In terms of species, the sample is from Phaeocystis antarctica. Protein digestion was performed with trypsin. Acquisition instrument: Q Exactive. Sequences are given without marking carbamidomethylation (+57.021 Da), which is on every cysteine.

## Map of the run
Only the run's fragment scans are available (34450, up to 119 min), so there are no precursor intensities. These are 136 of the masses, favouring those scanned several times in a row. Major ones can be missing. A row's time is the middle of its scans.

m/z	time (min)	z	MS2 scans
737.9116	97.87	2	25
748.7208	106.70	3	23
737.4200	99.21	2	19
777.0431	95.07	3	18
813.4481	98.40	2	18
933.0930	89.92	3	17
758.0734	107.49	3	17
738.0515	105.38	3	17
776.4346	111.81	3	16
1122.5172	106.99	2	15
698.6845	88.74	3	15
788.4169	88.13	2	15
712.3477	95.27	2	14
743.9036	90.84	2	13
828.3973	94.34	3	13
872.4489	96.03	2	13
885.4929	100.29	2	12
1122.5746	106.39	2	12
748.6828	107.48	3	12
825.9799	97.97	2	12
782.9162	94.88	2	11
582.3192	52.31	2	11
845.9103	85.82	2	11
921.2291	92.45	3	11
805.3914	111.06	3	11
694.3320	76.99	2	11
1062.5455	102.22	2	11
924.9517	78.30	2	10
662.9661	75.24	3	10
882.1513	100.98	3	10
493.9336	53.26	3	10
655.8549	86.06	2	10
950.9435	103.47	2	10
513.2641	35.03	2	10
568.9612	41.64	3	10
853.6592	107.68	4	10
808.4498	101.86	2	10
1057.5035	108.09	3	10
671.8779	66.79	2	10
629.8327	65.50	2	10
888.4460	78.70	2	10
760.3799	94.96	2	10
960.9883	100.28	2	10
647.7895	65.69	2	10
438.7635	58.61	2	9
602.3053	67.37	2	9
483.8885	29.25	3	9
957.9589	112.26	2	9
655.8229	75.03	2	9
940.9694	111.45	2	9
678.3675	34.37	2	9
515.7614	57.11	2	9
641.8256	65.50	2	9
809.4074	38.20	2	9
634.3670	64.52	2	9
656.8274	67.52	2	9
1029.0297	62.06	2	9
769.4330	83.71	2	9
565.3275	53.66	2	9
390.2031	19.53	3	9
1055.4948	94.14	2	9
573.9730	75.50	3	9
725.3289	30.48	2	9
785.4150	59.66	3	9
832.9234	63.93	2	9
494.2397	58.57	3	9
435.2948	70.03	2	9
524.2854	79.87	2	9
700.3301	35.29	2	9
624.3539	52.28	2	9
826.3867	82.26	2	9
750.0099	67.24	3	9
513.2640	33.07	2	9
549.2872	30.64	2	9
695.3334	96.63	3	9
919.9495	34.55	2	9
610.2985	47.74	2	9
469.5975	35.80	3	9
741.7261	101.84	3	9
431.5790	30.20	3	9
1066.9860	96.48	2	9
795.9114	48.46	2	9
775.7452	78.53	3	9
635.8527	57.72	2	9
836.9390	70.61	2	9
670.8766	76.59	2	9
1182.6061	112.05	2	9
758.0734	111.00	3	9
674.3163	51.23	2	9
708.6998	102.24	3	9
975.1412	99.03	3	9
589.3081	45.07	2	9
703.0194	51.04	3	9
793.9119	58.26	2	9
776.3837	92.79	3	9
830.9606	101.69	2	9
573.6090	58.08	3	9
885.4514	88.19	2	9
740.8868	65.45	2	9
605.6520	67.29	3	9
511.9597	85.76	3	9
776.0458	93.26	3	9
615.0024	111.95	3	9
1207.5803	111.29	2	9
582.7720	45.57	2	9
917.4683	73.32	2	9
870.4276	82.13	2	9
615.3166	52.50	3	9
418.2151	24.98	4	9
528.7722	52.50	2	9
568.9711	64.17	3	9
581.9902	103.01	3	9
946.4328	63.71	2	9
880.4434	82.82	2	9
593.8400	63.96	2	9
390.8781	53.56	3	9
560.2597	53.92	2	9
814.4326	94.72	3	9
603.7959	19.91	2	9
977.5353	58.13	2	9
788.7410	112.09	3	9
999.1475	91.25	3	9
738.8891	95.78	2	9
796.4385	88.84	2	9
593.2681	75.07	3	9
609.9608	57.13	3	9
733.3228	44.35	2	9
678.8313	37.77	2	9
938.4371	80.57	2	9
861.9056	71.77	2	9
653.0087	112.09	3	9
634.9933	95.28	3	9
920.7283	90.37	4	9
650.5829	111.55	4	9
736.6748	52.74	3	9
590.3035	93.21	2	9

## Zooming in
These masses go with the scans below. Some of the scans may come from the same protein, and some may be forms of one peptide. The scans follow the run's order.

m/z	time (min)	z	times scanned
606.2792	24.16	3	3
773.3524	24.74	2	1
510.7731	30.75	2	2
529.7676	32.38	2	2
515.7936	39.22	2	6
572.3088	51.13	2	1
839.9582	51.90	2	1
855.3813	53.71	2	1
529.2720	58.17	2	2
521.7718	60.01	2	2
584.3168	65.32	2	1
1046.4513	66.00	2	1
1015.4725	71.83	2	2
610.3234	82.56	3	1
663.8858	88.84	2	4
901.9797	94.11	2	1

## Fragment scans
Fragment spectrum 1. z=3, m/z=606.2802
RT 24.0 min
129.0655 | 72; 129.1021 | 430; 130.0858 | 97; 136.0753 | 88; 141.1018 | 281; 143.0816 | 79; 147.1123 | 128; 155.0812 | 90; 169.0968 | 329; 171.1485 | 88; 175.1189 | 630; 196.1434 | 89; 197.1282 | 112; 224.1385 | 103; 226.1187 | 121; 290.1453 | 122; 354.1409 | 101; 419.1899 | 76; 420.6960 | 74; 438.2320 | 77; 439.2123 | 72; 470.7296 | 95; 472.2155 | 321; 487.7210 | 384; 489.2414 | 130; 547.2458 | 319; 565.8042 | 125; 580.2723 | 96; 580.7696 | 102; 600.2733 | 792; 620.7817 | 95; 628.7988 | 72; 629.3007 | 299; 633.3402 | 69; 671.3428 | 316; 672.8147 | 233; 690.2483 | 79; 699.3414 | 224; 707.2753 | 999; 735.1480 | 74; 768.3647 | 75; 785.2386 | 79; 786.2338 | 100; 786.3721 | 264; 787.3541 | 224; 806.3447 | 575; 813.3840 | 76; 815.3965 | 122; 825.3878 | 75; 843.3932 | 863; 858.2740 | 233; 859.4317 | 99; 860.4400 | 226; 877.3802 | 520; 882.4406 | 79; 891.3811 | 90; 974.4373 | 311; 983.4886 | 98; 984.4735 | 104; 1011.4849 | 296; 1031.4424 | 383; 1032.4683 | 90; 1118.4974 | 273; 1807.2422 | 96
Explained peaks: 707.2753: y5; 843.3932: b8; 600.2733: b5; 175.1189: y1; 806.3447: y6; 877.3802: y7; 487.7210: y8 2+; 169.0968: int. PA; 472.2155: b4; 547.2458: y4; 671.3428: a6; 974.4373: y8; 1011.4849: b10; 141.1018: int. PA-CO; 1118.4974: y10; 786.3721: b7; 699.3414: b6; 290.1453: y2; 815.3965: a8; 226.1187: int. GPA; 354.1409: y5 2+; 983.4886: a10; 470.7296: b9 2+; 155.0812: int. GP; 690.2483: y5-NH3; 419.1899: y3; 825.3878: b8-H2O; 768.3647: b7-H2O
ID: DRAEQVSGPAVCQEDR
Probability correct: 0.99
Protein: CSD domain-containing protein (PANT1444_LOCUS5239, A0A7S0E9A9)

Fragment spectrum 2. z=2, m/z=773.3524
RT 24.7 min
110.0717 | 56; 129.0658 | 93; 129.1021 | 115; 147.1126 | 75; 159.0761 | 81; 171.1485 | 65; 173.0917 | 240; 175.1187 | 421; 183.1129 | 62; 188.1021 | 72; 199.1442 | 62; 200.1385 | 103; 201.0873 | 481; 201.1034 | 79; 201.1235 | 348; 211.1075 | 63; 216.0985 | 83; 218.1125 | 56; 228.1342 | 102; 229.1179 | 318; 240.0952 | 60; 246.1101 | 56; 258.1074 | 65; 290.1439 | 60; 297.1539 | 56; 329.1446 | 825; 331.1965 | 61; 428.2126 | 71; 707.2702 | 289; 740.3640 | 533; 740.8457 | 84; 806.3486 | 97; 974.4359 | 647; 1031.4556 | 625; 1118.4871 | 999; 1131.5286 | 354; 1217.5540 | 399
Against scan 1, this peptide measures about 271.13 Da lighter. Shared peaks include that scan's y1, y2, y5, y6, y8 and y10. Moved by the same mass: scan 1's b4 to 201.0873 (b2 here), b5 to 329.1446 (b3 here), b6 to 428.2126 (b4 here), b10 to 740.3640 (b8 here).
Explained peaks: 1118.4871: y10; 329.1446: b3; 974.4359: y8; 1031.4556: y9; 740.3640: b8; 201.0873: b2; 175.1187: y1; 1217.5540: y11; 707.2702: y5; 173.0917: a2; 200.1385: int. QV-CO; 228.1342: int. QV; 806.3486: y6; 428.2126: b4; 258.1074: int. EQ; 290.1439: y2; 240.0952: int. EQ-H2O
ID: AEQVSGPAVCQEDR
Probability correct: 0.99
Protein: CSD domain-containing protein (PANT1444_LOCUS5239, A0A7S0E9A9)

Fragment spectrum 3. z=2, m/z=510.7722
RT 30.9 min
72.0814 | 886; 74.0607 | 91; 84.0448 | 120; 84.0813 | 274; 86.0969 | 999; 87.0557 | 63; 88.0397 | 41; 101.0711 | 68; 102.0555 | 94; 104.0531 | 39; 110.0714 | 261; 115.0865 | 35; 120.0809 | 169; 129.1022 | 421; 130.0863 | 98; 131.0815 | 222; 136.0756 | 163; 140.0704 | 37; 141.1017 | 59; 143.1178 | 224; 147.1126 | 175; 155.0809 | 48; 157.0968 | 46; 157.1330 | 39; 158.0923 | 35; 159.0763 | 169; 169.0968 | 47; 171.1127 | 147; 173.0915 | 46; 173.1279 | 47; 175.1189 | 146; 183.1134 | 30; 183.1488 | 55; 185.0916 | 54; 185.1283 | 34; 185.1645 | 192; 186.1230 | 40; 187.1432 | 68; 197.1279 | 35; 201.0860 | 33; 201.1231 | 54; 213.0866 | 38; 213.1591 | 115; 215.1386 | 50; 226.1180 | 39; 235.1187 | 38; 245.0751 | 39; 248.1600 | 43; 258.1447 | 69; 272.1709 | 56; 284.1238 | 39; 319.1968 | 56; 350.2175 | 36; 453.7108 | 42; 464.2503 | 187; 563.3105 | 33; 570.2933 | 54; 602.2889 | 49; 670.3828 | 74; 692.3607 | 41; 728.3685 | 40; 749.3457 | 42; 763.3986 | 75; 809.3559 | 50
Explained peaks: 72.0814: imm V; 129.1022: y1-H2O; 84.0813: imm K-NH3; 131.0815: a2; 464.2503: y4; 147.1126: y1; 159.0763: b2; 136.0756: imm Y; 84.0448: imm E-H2O; 130.0863: y1-NH3; 102.0555: imm E; 763.3986: y7; 258.1447: b3; 692.3607: y6
ID: SAVAEVPGYK
Probability correct: 0.99
Protein: Uncharacterized protein (PANT1444_LOCUS14309, A0A7S0EX03)

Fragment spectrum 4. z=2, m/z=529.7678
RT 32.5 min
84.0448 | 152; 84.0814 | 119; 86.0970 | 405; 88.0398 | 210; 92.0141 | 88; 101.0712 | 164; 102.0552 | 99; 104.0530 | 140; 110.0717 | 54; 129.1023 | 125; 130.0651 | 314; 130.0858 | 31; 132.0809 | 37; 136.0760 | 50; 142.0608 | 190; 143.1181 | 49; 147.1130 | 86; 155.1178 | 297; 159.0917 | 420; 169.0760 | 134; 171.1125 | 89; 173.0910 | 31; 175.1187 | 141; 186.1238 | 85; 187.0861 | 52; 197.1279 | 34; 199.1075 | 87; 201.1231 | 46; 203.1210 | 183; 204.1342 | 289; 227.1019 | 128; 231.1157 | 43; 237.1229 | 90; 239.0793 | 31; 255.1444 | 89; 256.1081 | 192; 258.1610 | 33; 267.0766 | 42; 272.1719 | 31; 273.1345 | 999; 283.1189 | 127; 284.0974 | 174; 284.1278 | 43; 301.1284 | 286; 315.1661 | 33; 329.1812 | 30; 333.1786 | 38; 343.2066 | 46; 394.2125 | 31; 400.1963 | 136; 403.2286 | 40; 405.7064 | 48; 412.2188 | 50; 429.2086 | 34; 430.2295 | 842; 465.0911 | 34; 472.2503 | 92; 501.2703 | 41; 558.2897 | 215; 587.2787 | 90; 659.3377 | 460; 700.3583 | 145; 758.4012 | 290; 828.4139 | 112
Explained peaks: 86.0970: imm L/I; 88.0398: imm D; 203.1210: a2; 101.0712: imm Q; 84.0448: imm E-H2O; 700.3583: y6; 175.1187: y1; 104.0530: imm M; 828.4139: y7; 102.0552: imm E; 472.2503: b4; 587.2787: b5; 255.1444: y2-NH3; 405.7064: y7-H2O 2+; 343.2066: y3; 231.1157: b2; 272.1719: y2
ID: VMQLDEAPR
Probability correct: 0.99
Protein: E1 ubiquitin-activating enzyme (PANT1444_LOCUS20518, A0A7S0I4P3)

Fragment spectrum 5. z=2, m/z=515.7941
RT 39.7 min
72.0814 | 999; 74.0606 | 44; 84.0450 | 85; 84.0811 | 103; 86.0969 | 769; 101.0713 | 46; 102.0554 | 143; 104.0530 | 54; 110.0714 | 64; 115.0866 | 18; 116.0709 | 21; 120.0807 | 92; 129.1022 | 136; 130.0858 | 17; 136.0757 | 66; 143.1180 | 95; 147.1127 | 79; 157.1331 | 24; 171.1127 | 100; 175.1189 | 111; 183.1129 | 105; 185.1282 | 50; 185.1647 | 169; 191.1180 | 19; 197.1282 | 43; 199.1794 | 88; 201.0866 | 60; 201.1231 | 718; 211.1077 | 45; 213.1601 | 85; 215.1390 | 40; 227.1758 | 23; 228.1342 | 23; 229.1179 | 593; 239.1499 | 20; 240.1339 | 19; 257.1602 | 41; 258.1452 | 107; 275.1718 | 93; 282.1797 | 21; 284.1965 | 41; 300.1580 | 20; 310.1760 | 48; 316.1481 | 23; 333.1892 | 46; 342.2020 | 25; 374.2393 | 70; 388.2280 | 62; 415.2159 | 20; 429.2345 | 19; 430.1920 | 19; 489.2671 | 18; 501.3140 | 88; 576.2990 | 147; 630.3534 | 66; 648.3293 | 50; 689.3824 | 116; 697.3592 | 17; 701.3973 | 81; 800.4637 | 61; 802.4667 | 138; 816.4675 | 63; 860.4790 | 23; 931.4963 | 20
Explained peaks: 72.0814: imm V; 86.0969: imm L/I; 201.1231: a2; 229.1179: b2; 102.0554: a1; 175.1189: y1; 171.1127: int. VA; 143.1180: int. VA-CO; 501.3140: y5; 84.0450: imm E-H2O; 701.3973: y7; 630.3534: y6; 388.2280: y4; 800.4637: y8; 201.0866: int. AE; 185.1282: int. LA; 310.1760: b3-H2O; 211.1077: b2-H2O; 157.1331: int. LA-CO
ID: EVVAELAAAR selected as M+2
Probability correct: 0.99
Protein: E1 ubiquitin-activating enzyme (PANT1444_LOCUS20518, A0A7S0I4P3)

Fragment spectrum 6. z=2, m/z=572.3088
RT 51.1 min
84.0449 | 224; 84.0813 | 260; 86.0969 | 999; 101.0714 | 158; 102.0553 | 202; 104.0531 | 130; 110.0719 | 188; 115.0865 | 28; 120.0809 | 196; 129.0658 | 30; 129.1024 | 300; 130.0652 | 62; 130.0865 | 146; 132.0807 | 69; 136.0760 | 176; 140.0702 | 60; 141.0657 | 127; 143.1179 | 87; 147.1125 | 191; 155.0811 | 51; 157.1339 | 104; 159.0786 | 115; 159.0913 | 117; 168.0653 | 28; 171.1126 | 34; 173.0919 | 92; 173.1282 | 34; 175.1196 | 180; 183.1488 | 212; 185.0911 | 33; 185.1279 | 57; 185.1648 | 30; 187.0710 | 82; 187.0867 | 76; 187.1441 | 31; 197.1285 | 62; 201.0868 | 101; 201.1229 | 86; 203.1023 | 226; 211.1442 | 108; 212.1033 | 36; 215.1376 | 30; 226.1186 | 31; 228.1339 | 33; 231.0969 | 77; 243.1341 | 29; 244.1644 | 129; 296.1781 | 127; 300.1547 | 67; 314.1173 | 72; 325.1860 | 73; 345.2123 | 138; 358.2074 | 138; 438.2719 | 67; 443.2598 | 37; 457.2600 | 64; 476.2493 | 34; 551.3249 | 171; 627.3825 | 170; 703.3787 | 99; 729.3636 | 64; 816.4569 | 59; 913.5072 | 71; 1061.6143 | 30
Explained peaks: 86.0969: imm L/I; 129.1024: y1-H2O; 84.0813: imm K-NH3; 203.1023: a2; 84.0449: imm E-H2O; 102.0553: imm E; 147.1125: y1; 130.0865: y1-NH3; 345.2123: y3; 104.0531: imm M; 703.3787: y6; 231.0969: b2; 325.1860: int. PLN; 913.5072: y8; 438.2719: int. PLNL; 300.1547: a3; 457.2600: y8 2+; 816.4569: y7; 476.2493: y4
ID: TEPLNLMPTK
Probability correct: 0.99
Protein: Uncharacterized protein (PANT1444_LOCUS13363, A0A7S0HQT4)

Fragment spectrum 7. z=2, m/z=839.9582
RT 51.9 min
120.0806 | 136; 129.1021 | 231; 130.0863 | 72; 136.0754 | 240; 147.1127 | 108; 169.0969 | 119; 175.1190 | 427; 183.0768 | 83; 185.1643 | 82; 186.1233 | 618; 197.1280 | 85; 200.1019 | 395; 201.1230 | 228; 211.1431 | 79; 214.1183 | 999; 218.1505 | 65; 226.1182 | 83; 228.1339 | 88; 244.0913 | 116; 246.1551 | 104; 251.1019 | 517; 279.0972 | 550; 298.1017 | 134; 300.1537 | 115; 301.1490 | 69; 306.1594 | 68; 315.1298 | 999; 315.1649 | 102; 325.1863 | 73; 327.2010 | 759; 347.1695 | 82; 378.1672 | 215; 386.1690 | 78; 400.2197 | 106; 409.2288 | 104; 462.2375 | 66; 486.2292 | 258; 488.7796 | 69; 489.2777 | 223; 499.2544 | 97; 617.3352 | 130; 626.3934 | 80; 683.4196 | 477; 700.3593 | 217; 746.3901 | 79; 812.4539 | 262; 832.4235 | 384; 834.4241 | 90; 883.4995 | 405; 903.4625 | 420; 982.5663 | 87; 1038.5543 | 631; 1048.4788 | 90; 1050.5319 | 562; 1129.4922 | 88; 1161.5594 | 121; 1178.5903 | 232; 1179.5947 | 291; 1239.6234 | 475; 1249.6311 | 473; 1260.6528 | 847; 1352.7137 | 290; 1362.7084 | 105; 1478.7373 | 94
Explained peaks: 214.1183: b2; 327.2010: b3; 1038.5543: y10; 186.1233: a2; 1239.6234: y12; 1352.7137: y13; 486.2292: y4; 129.1021: y1-H2O; 700.3593: y6; 147.1127: y1; 315.1649: int. LSN; 130.0863: y1-NH3
ID: NVILSNPAAVTLHDSK
Probability correct: 0.90
Protein: E1 ubiquitin-activating enzyme (PANT1444_LOCUS20518, A0A7S0I4P3)

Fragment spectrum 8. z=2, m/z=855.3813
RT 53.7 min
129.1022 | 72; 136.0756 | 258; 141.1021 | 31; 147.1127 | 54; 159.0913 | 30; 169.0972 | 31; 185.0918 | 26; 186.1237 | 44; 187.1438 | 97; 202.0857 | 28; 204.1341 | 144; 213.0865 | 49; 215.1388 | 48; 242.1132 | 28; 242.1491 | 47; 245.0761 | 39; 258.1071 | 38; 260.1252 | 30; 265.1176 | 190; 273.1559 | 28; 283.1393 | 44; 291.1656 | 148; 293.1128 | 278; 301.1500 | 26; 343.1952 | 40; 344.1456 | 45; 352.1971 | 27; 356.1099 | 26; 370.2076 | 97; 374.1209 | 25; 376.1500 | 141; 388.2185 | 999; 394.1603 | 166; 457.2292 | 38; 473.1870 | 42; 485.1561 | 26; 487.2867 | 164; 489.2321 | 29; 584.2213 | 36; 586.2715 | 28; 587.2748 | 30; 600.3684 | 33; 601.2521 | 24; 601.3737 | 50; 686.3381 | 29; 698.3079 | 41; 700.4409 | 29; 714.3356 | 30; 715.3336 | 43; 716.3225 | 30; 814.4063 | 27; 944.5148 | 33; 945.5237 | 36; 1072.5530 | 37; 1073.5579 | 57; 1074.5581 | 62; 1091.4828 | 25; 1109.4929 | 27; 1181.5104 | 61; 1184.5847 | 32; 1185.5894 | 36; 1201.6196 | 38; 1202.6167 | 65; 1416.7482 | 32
Explained peaks: 129.1022: y1-H2O; 1181.5104: y9; 147.1127: y1; 242.1491: a3; 169.0972: b2; 141.1021: a2; 159.0913: imm W; 686.3381: y5-H2O
ID: APTCVSCETEWIEK
Probability correct: 0.60
Protein: Uncharacterized protein (PANT1444_LOCUS8522, A0A7S0EGQ9), if the peptide is right
Apparently also in the isolation window: YETLQEDEVIVPSGK [z=2] - 204.1341: y2; 291.1656: y3; 293.1128: b2; 388.2185: y4; 394.1603: b3; 487.2867: y5; 600.3684: y6; 1072.5530: y10

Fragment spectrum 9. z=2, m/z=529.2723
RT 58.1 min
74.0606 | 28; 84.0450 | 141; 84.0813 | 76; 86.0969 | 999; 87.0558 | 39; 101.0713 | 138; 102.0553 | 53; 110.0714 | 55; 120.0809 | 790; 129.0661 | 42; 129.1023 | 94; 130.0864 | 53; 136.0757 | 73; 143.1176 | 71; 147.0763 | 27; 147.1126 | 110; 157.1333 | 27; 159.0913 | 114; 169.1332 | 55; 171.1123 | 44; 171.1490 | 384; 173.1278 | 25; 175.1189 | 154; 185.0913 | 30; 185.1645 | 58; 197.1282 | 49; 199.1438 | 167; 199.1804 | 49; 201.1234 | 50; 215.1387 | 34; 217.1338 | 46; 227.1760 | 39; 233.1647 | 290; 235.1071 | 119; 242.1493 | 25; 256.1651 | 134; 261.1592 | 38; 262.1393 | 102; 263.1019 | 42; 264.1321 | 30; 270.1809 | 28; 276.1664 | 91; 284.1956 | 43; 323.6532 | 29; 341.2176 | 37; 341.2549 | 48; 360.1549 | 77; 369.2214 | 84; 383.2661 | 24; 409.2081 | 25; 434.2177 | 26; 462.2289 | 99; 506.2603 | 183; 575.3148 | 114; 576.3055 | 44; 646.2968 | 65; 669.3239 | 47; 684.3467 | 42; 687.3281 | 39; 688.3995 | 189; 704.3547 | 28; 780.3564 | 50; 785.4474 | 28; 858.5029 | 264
Explained peaks: 86.0969: imm L/I; 120.0809: imm F; 233.1647: a2; 506.2603: y4; 84.0450: imm Q-NH3; 101.0713: imm Q; 235.1071: int. FD-CO; 147.1126: y1; 262.1393: y2; 129.1023: y1-H2O; 360.1549: int. PFD; 84.0813: imm K-NH3; 136.0757: imm Y; 130.0864: y1-NH3; 780.3564: y6-NH3; 669.3239: y5; 263.1019: int. FD; 261.1592: b2; 242.1493: int. IQ; 409.2081: y3
ID: FIQYPFDK
Probability correct: 0.99
Protein: Uncharacterized protein (PANT1444_LOCUS16138, A0A7S0HTD7)

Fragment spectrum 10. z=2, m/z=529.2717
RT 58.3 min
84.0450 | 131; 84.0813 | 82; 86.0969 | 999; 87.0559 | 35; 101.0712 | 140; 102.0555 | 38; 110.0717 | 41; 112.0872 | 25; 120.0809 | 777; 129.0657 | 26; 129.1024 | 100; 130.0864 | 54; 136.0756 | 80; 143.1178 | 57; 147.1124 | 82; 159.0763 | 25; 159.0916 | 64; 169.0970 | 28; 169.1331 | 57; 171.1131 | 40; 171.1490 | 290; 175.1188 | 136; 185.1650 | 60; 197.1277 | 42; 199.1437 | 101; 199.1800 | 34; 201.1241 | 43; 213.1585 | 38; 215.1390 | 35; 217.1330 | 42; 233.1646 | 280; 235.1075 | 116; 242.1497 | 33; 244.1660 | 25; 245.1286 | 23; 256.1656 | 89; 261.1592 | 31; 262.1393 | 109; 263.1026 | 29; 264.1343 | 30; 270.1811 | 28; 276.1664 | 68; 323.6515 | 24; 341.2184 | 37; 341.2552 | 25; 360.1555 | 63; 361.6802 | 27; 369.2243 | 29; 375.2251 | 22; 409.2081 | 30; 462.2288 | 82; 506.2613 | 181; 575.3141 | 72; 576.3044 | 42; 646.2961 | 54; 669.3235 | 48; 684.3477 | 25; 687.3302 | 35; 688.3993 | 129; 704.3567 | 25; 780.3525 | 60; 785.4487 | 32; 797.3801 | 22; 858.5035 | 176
Same precursor as scan 9 and at about the same time. Recurring here: that scan's b2, y1, y2, y3, y4 and y5.
Explained peaks: 86.0969: imm L/I; 120.0809: imm F; 233.1646: a2; 506.2613: y4; 101.0712: imm Q; 84.0450: imm Q-NH3; 235.1075: int. FD-CO; 262.1393: y2; 129.1024: y1-H2O; 147.1124: y1; 84.0813: imm K-NH3; 136.0756: imm Y; 360.1555: int. PFD; 780.3525: y6-NH3; 130.0864: y1-NH3; 669.3235: y5; 217.1330: int. PF-CO; 242.1497: int. IQ; 261.1592: b2; 409.2081: y3; 263.1026: int. FD; 245.1286: int. PF; 797.3801: y6
ID: FIQYPFDK
Probability correct: 0.99
Protein: Uncharacterized protein (PANT1444_LOCUS16138, A0A7S0HTD7)

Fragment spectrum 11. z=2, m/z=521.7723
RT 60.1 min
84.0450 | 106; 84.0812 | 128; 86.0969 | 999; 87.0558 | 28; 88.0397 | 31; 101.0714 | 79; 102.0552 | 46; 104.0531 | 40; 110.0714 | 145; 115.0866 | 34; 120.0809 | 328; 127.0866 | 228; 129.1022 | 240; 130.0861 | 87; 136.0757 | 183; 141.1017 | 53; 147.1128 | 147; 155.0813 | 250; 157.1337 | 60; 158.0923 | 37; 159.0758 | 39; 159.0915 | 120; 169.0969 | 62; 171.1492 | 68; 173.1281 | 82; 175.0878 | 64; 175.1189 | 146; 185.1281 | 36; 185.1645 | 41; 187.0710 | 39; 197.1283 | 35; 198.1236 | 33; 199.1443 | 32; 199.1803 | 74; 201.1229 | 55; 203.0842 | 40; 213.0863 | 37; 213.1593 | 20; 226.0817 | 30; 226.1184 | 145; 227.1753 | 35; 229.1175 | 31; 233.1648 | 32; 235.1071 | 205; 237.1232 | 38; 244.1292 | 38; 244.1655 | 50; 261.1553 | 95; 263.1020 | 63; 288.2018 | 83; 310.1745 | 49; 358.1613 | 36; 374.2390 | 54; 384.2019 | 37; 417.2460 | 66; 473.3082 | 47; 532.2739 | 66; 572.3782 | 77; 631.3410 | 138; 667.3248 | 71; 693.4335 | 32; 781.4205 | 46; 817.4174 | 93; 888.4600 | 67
Explained peaks: 86.0969: imm L/I; 155.0813: b2; 127.0866: a2; 175.1189: y1; 226.1184: b3; 631.3410: y5; 159.0915: imm W; 84.0450: imm E-H2O; 817.4174: y6; 288.2018: y2; 888.4600: y7; 417.2460: y3; 532.2739: y4; 169.0969: int. PA; 141.1017: int. PA-CO; 102.0552: imm E; 158.0923: y1-NH3; 358.1613: int. DEL; 198.1236: a3; 88.0397: imm D
ID: GPAWVDELR
Probability correct: 0.99
Protein: E1 ubiquitin-activating enzyme (PANT1444_LOCUS20518, A0A7S0I4P3)

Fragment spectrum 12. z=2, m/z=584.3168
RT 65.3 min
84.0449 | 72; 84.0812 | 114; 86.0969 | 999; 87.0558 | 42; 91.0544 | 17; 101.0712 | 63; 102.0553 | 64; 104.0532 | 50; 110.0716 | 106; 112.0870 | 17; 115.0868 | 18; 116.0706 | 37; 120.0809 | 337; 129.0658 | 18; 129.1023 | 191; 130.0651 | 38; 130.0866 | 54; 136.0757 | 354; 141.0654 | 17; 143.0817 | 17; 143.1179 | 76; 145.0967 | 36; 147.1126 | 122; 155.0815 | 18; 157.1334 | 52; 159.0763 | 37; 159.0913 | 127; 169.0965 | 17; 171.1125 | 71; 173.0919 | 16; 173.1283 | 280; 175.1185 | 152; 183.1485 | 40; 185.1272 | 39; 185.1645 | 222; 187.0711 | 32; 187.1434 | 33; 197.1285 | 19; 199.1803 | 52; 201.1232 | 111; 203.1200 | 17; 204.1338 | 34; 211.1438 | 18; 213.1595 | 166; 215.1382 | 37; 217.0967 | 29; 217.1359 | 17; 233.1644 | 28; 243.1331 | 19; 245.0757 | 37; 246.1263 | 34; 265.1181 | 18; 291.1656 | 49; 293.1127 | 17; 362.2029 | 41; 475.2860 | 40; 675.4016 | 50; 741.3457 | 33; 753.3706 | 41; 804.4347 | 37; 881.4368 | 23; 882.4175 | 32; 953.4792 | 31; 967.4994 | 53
Explained peaks: 86.0969: imm L/I; 136.0757: imm Y; 173.1283: a2; 129.1023: y1-H2O; 147.1126: y1; 84.0812: imm K-NH3; 201.1232: b2; 84.0449: imm E-H2O; 102.0553: imm E; 130.0866: y1-NH3; 967.4994: y9; 157.1334: int. LA-CO; 675.4016: y7; 291.1656: y3; 362.2029: y4; 475.2860: y5; 185.1272: int. LA; 159.0763: int. AS; 204.1338: y2; 265.1181: int. YE-CO; 293.1127: int. YE; 141.0654: int. AS-H2O
ID: SLYESLLASGK
Probability correct: 0.99
Protein: Pentatricopeptide repeat-containing protein-mitochondrial domain-containing protein (PANT1444_LOCUS21113, A0A7S0I5D6)

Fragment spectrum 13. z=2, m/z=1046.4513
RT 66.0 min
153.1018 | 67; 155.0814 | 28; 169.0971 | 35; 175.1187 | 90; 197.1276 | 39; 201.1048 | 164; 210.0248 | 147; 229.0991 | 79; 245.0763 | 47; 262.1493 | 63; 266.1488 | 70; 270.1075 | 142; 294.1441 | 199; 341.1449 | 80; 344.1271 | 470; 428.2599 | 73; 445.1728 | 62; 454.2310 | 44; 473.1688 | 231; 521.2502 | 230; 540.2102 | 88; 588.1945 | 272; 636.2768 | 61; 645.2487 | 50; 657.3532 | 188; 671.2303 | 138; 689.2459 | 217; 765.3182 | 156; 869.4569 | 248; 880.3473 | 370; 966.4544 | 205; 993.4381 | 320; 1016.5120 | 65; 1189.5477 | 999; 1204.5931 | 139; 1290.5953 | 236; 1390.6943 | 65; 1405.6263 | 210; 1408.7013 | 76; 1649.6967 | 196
Explained peaks: 1189.5477: y10; 344.1271: int. PMD; 880.3473: y7; 993.4381: y8; 588.1945: int. PMDED; 1290.5953: y11; 473.1688: int. PMDE; 521.2502: y4; 689.2459: int. PMDEDT; 1405.6263: y12; 294.1441: b3-H2O; 1649.6967: y14; 201.1048: int. PM-CO; 765.3182: y6; 175.1187: y1; 540.2102: b5-H2O; 229.0991: int. PM; 262.1493: y2; 445.1728: int. TPMD; 636.2768: y5; 245.0763: int. DE; 197.1276: int. PV
ID: [+42.0106]-ATPMDEDTPVIDEDMQSR
Probability correct: 0.99
Protein: E1 ubiquitin-activating enzyme (PANT1444_LOCUS20518, A0A7S0I4P3)

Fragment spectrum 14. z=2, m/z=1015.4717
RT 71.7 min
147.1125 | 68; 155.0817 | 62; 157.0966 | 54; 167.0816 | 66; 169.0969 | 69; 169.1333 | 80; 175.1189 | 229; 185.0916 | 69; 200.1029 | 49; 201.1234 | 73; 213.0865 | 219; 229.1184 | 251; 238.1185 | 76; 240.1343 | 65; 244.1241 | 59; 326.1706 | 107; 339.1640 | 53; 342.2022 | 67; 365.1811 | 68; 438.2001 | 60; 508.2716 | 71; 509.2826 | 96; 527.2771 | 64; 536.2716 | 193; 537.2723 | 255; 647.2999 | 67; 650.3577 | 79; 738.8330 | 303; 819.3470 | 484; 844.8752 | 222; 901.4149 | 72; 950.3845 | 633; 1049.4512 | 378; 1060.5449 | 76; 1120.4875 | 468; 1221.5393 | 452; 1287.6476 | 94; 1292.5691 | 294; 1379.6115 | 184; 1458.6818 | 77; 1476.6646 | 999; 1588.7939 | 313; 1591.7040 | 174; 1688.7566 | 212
Explained peaks: 1476.6646: y14; 950.3845: y8; 819.3470: y7; 1120.4875: y10; 1221.5393: y11; 1049.4512: y9; 738.8330: y14 2+; 1292.5691: y12; 229.1184: b2; 175.1189: y1; 844.8752: y16 2+; 213.0865: int. PD; 1688.7566: y16; 536.2716: b5-H2O; 1379.6115: y13; 1591.7040: y15; 326.1706: int. DLP; 201.1234: a2; 901.4149: y17 2+; 185.0916: int. PS; 342.2022: b3; 647.2999: y5; 167.0816: int. PS-H2O; 157.0966: int. PS-CO
ID: LDLPDPSATAVMGDDEVER
Probability correct: 0.99
Protein: Uncharacterized protein (PANT1444_LOCUS13363, A0A7S0HQT4)

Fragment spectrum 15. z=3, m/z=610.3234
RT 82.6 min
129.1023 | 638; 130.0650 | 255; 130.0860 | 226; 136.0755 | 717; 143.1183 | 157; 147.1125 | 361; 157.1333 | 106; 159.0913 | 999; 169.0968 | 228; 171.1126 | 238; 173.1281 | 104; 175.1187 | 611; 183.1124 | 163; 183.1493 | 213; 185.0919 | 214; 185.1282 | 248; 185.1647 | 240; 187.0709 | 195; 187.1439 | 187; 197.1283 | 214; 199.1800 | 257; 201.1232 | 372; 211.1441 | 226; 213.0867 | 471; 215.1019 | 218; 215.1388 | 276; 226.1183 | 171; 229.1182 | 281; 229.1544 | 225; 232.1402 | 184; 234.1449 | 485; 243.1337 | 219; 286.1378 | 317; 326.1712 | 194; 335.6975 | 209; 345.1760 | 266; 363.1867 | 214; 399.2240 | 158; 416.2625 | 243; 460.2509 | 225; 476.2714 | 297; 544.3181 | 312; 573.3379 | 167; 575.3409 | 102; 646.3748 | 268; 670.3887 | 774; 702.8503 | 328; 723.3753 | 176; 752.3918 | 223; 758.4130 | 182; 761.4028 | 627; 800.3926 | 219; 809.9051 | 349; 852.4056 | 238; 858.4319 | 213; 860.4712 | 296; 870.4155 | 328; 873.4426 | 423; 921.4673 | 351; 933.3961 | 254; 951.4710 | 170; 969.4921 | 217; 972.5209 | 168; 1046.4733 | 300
Explained peaks: 129.1023: y1-H2O; 761.4028: y7; 234.1449: y2; 147.1125: y1; 870.4155: b8; 286.1378: int. VDA; 476.2714: y4; 860.4712: y8; 646.3748: y6; 345.1760: y3-H2O; 852.4056: b8-H2O; 130.0860: y1-NH3; 969.4921: b9; 363.1867: y3; 187.0709: b2; 326.1712: int. PDL; 951.4710: b9-H2O; 399.2240: int. DAVL; 575.3409: y5
ID: EGTKPDLEVVDAVLESK
Probability correct: 0.99
Protein: Pentatricopeptide repeat-containing protein-mitochondrial domain-containing protein (PANT1444_LOCUS21113, A0A7S0I5D6)

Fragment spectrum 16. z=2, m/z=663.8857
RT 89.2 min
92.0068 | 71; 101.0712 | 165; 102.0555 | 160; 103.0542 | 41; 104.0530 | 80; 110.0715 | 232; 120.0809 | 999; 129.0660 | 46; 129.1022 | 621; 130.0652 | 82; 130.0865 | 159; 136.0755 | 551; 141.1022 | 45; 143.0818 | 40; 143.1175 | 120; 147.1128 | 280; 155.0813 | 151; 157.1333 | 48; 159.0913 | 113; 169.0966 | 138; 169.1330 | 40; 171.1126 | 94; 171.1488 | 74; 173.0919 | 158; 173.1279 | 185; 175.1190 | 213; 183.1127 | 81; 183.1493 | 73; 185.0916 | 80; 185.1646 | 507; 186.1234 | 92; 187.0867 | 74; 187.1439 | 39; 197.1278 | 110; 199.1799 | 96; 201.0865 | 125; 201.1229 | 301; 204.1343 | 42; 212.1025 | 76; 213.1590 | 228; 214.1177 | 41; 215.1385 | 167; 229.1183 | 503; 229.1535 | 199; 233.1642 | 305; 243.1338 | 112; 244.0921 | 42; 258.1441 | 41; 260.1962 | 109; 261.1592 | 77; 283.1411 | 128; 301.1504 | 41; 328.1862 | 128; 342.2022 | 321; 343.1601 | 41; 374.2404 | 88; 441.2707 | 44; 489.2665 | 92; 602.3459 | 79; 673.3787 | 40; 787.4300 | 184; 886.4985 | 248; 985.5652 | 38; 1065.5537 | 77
Explained peaks: 129.1022: y1-H2O; 229.1183: b2; 342.2022: b3; 201.1229: a2; 147.1128: y1; 886.4985: y8; 787.4300: y7; 130.0865: y1-NH3; 328.1862: int. DLV; 260.1962: y2; 489.2665: y4; 374.2404: y3; 602.3459: y5; 441.2707: b4; 343.1601: int. LDN; 985.5652: y9
ID: LDLVVNALDNIK
Probability correct: 0.99
Protein: E1 ubiquitin-activating enzyme (PANT1444_LOCUS20518, A0A7S0I4P3)

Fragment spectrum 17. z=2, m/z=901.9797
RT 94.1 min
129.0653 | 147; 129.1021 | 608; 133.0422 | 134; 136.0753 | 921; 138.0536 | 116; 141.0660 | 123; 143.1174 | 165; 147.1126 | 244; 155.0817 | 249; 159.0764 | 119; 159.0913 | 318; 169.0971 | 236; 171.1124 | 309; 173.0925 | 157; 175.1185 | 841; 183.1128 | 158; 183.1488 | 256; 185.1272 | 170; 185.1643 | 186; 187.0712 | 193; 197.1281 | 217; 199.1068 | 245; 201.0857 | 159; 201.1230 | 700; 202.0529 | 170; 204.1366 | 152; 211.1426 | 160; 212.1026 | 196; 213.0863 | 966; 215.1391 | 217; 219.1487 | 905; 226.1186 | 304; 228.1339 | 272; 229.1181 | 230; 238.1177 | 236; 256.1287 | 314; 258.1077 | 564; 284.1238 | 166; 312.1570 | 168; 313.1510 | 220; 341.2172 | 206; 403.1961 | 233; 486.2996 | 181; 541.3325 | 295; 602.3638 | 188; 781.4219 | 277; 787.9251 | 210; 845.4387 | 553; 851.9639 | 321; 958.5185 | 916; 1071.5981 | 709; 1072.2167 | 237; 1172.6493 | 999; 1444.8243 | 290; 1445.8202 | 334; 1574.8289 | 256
Explained peaks: 1172.6493: y10; 958.5185: b9; 175.1185: y1; 1071.5981: y9; 201.1230: a2; 845.4387: b8; 256.1287: int. PTG; 1574.8289: y14; 238.1177: int. PTG-H2O; 403.1961: int. PTGF; 229.1181: b2; 787.9251: y14 2+; 486.2996: y4
ID: EVPTGFTLLEETPTLR
Probability correct: 0.90
Protein: Uncharacterized protein (PANT1444_LOCUS13363, A0A7S0HQT4)

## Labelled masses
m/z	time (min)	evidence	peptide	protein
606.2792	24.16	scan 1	DRAEQVSGPAVCQEDR	CSD domain-containing protein (A0A7S0E9A9)
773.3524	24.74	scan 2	AEQVSGPAVCQEDR	CSD domain-containing protein (A0A7S0E9A9)
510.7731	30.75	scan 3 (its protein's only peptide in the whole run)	SAVAEVPGYK	Uncharacterized protein (A0A7S0EX03) (rests on one peptide)
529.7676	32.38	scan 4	VMQLDEAPR	E1 ubiquitin-activating enzyme (A0A7S0I4P3)
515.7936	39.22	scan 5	EVVAELAAAR selected as M+2	E1 ubiquitin-activating enzyme (A0A7S0I4P3)
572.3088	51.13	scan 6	TEPLNLMPTK	Uncharacterized protein (A0A7S0HQT4)
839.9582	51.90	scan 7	NVILSNPAAVTLHDSK	E1 ubiquitin-activating enzyme (A0A7S0I4P3)
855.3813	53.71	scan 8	APTCVSCETEWIEK (uncertain)	Uncharacterized protein (A0A7S0EGQ9), if the peptide is right
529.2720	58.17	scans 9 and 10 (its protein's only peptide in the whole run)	FIQYPFDK	Uncharacterized protein (A0A7S0HTD7) (rests on one peptide)
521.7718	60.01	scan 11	GPAWVDELR	E1 ubiquitin-activating enzyme (A0A7S0I4P3)
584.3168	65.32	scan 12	SLYESLLASGK	Pentatricopeptide repeat-containing protein-mitochondrial domain-containing protein (A0A7S0I5D6)
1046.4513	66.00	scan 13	[+42.0106]-ATPMDEDTPVIDEDMQSR	E1 ubiquitin-activating enzyme (A0A7S0I4P3)
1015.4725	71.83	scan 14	LDLPDPSATAVMGDDEVER	Uncharacterized protein (A0A7S0HQT4)
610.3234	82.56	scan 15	EGTKPDLEVVDAVLESK	Pentatricopeptide repeat-containing protein-mitochondrial domain-containing protein (A0A7S0I5D6)
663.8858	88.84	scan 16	LDLVVNALDNIK	E1 ubiquitin-activating enzyme (A0A7S0I4P3)
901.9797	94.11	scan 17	EVPTGFTLLEETPTLR	Uncharacterized protein (A0A7S0HQT4)

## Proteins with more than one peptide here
- Scans 1 and 2: 2 peptides of CSD domain-containing protein (PANT1444_LOCUS5239, A0A7S0E9A9). These scans cover residues 117-132 of its 164 residues.
- Scans 4, 5, 7, 11, 13 and 16: 6 peptides of E1 ubiquitin-activating enzyme (PANT1444_LOCUS20518, A0A7S0I4P3). These scans cover residues 2-19, 52-67, 375-383, 574-585, 676-684 and 862-871 of its 1115 residues.
- Scans 6, 14 and 17: 3 peptides of Uncharacterized protein (PANT1444_LOCUS13363, A0A7S0HQT4). These scans cover residues 267-295 and 358-373 of its 473 residues.
- Scans 12 and 15: 2 peptides of Pentatricopeptide repeat-containing protein-mitochondrial domain-containing protein (PANT1444_LOCUS21113, A0A7S0I5D6). These scans cover residues 84-100 and 148-158 of its 468 residues.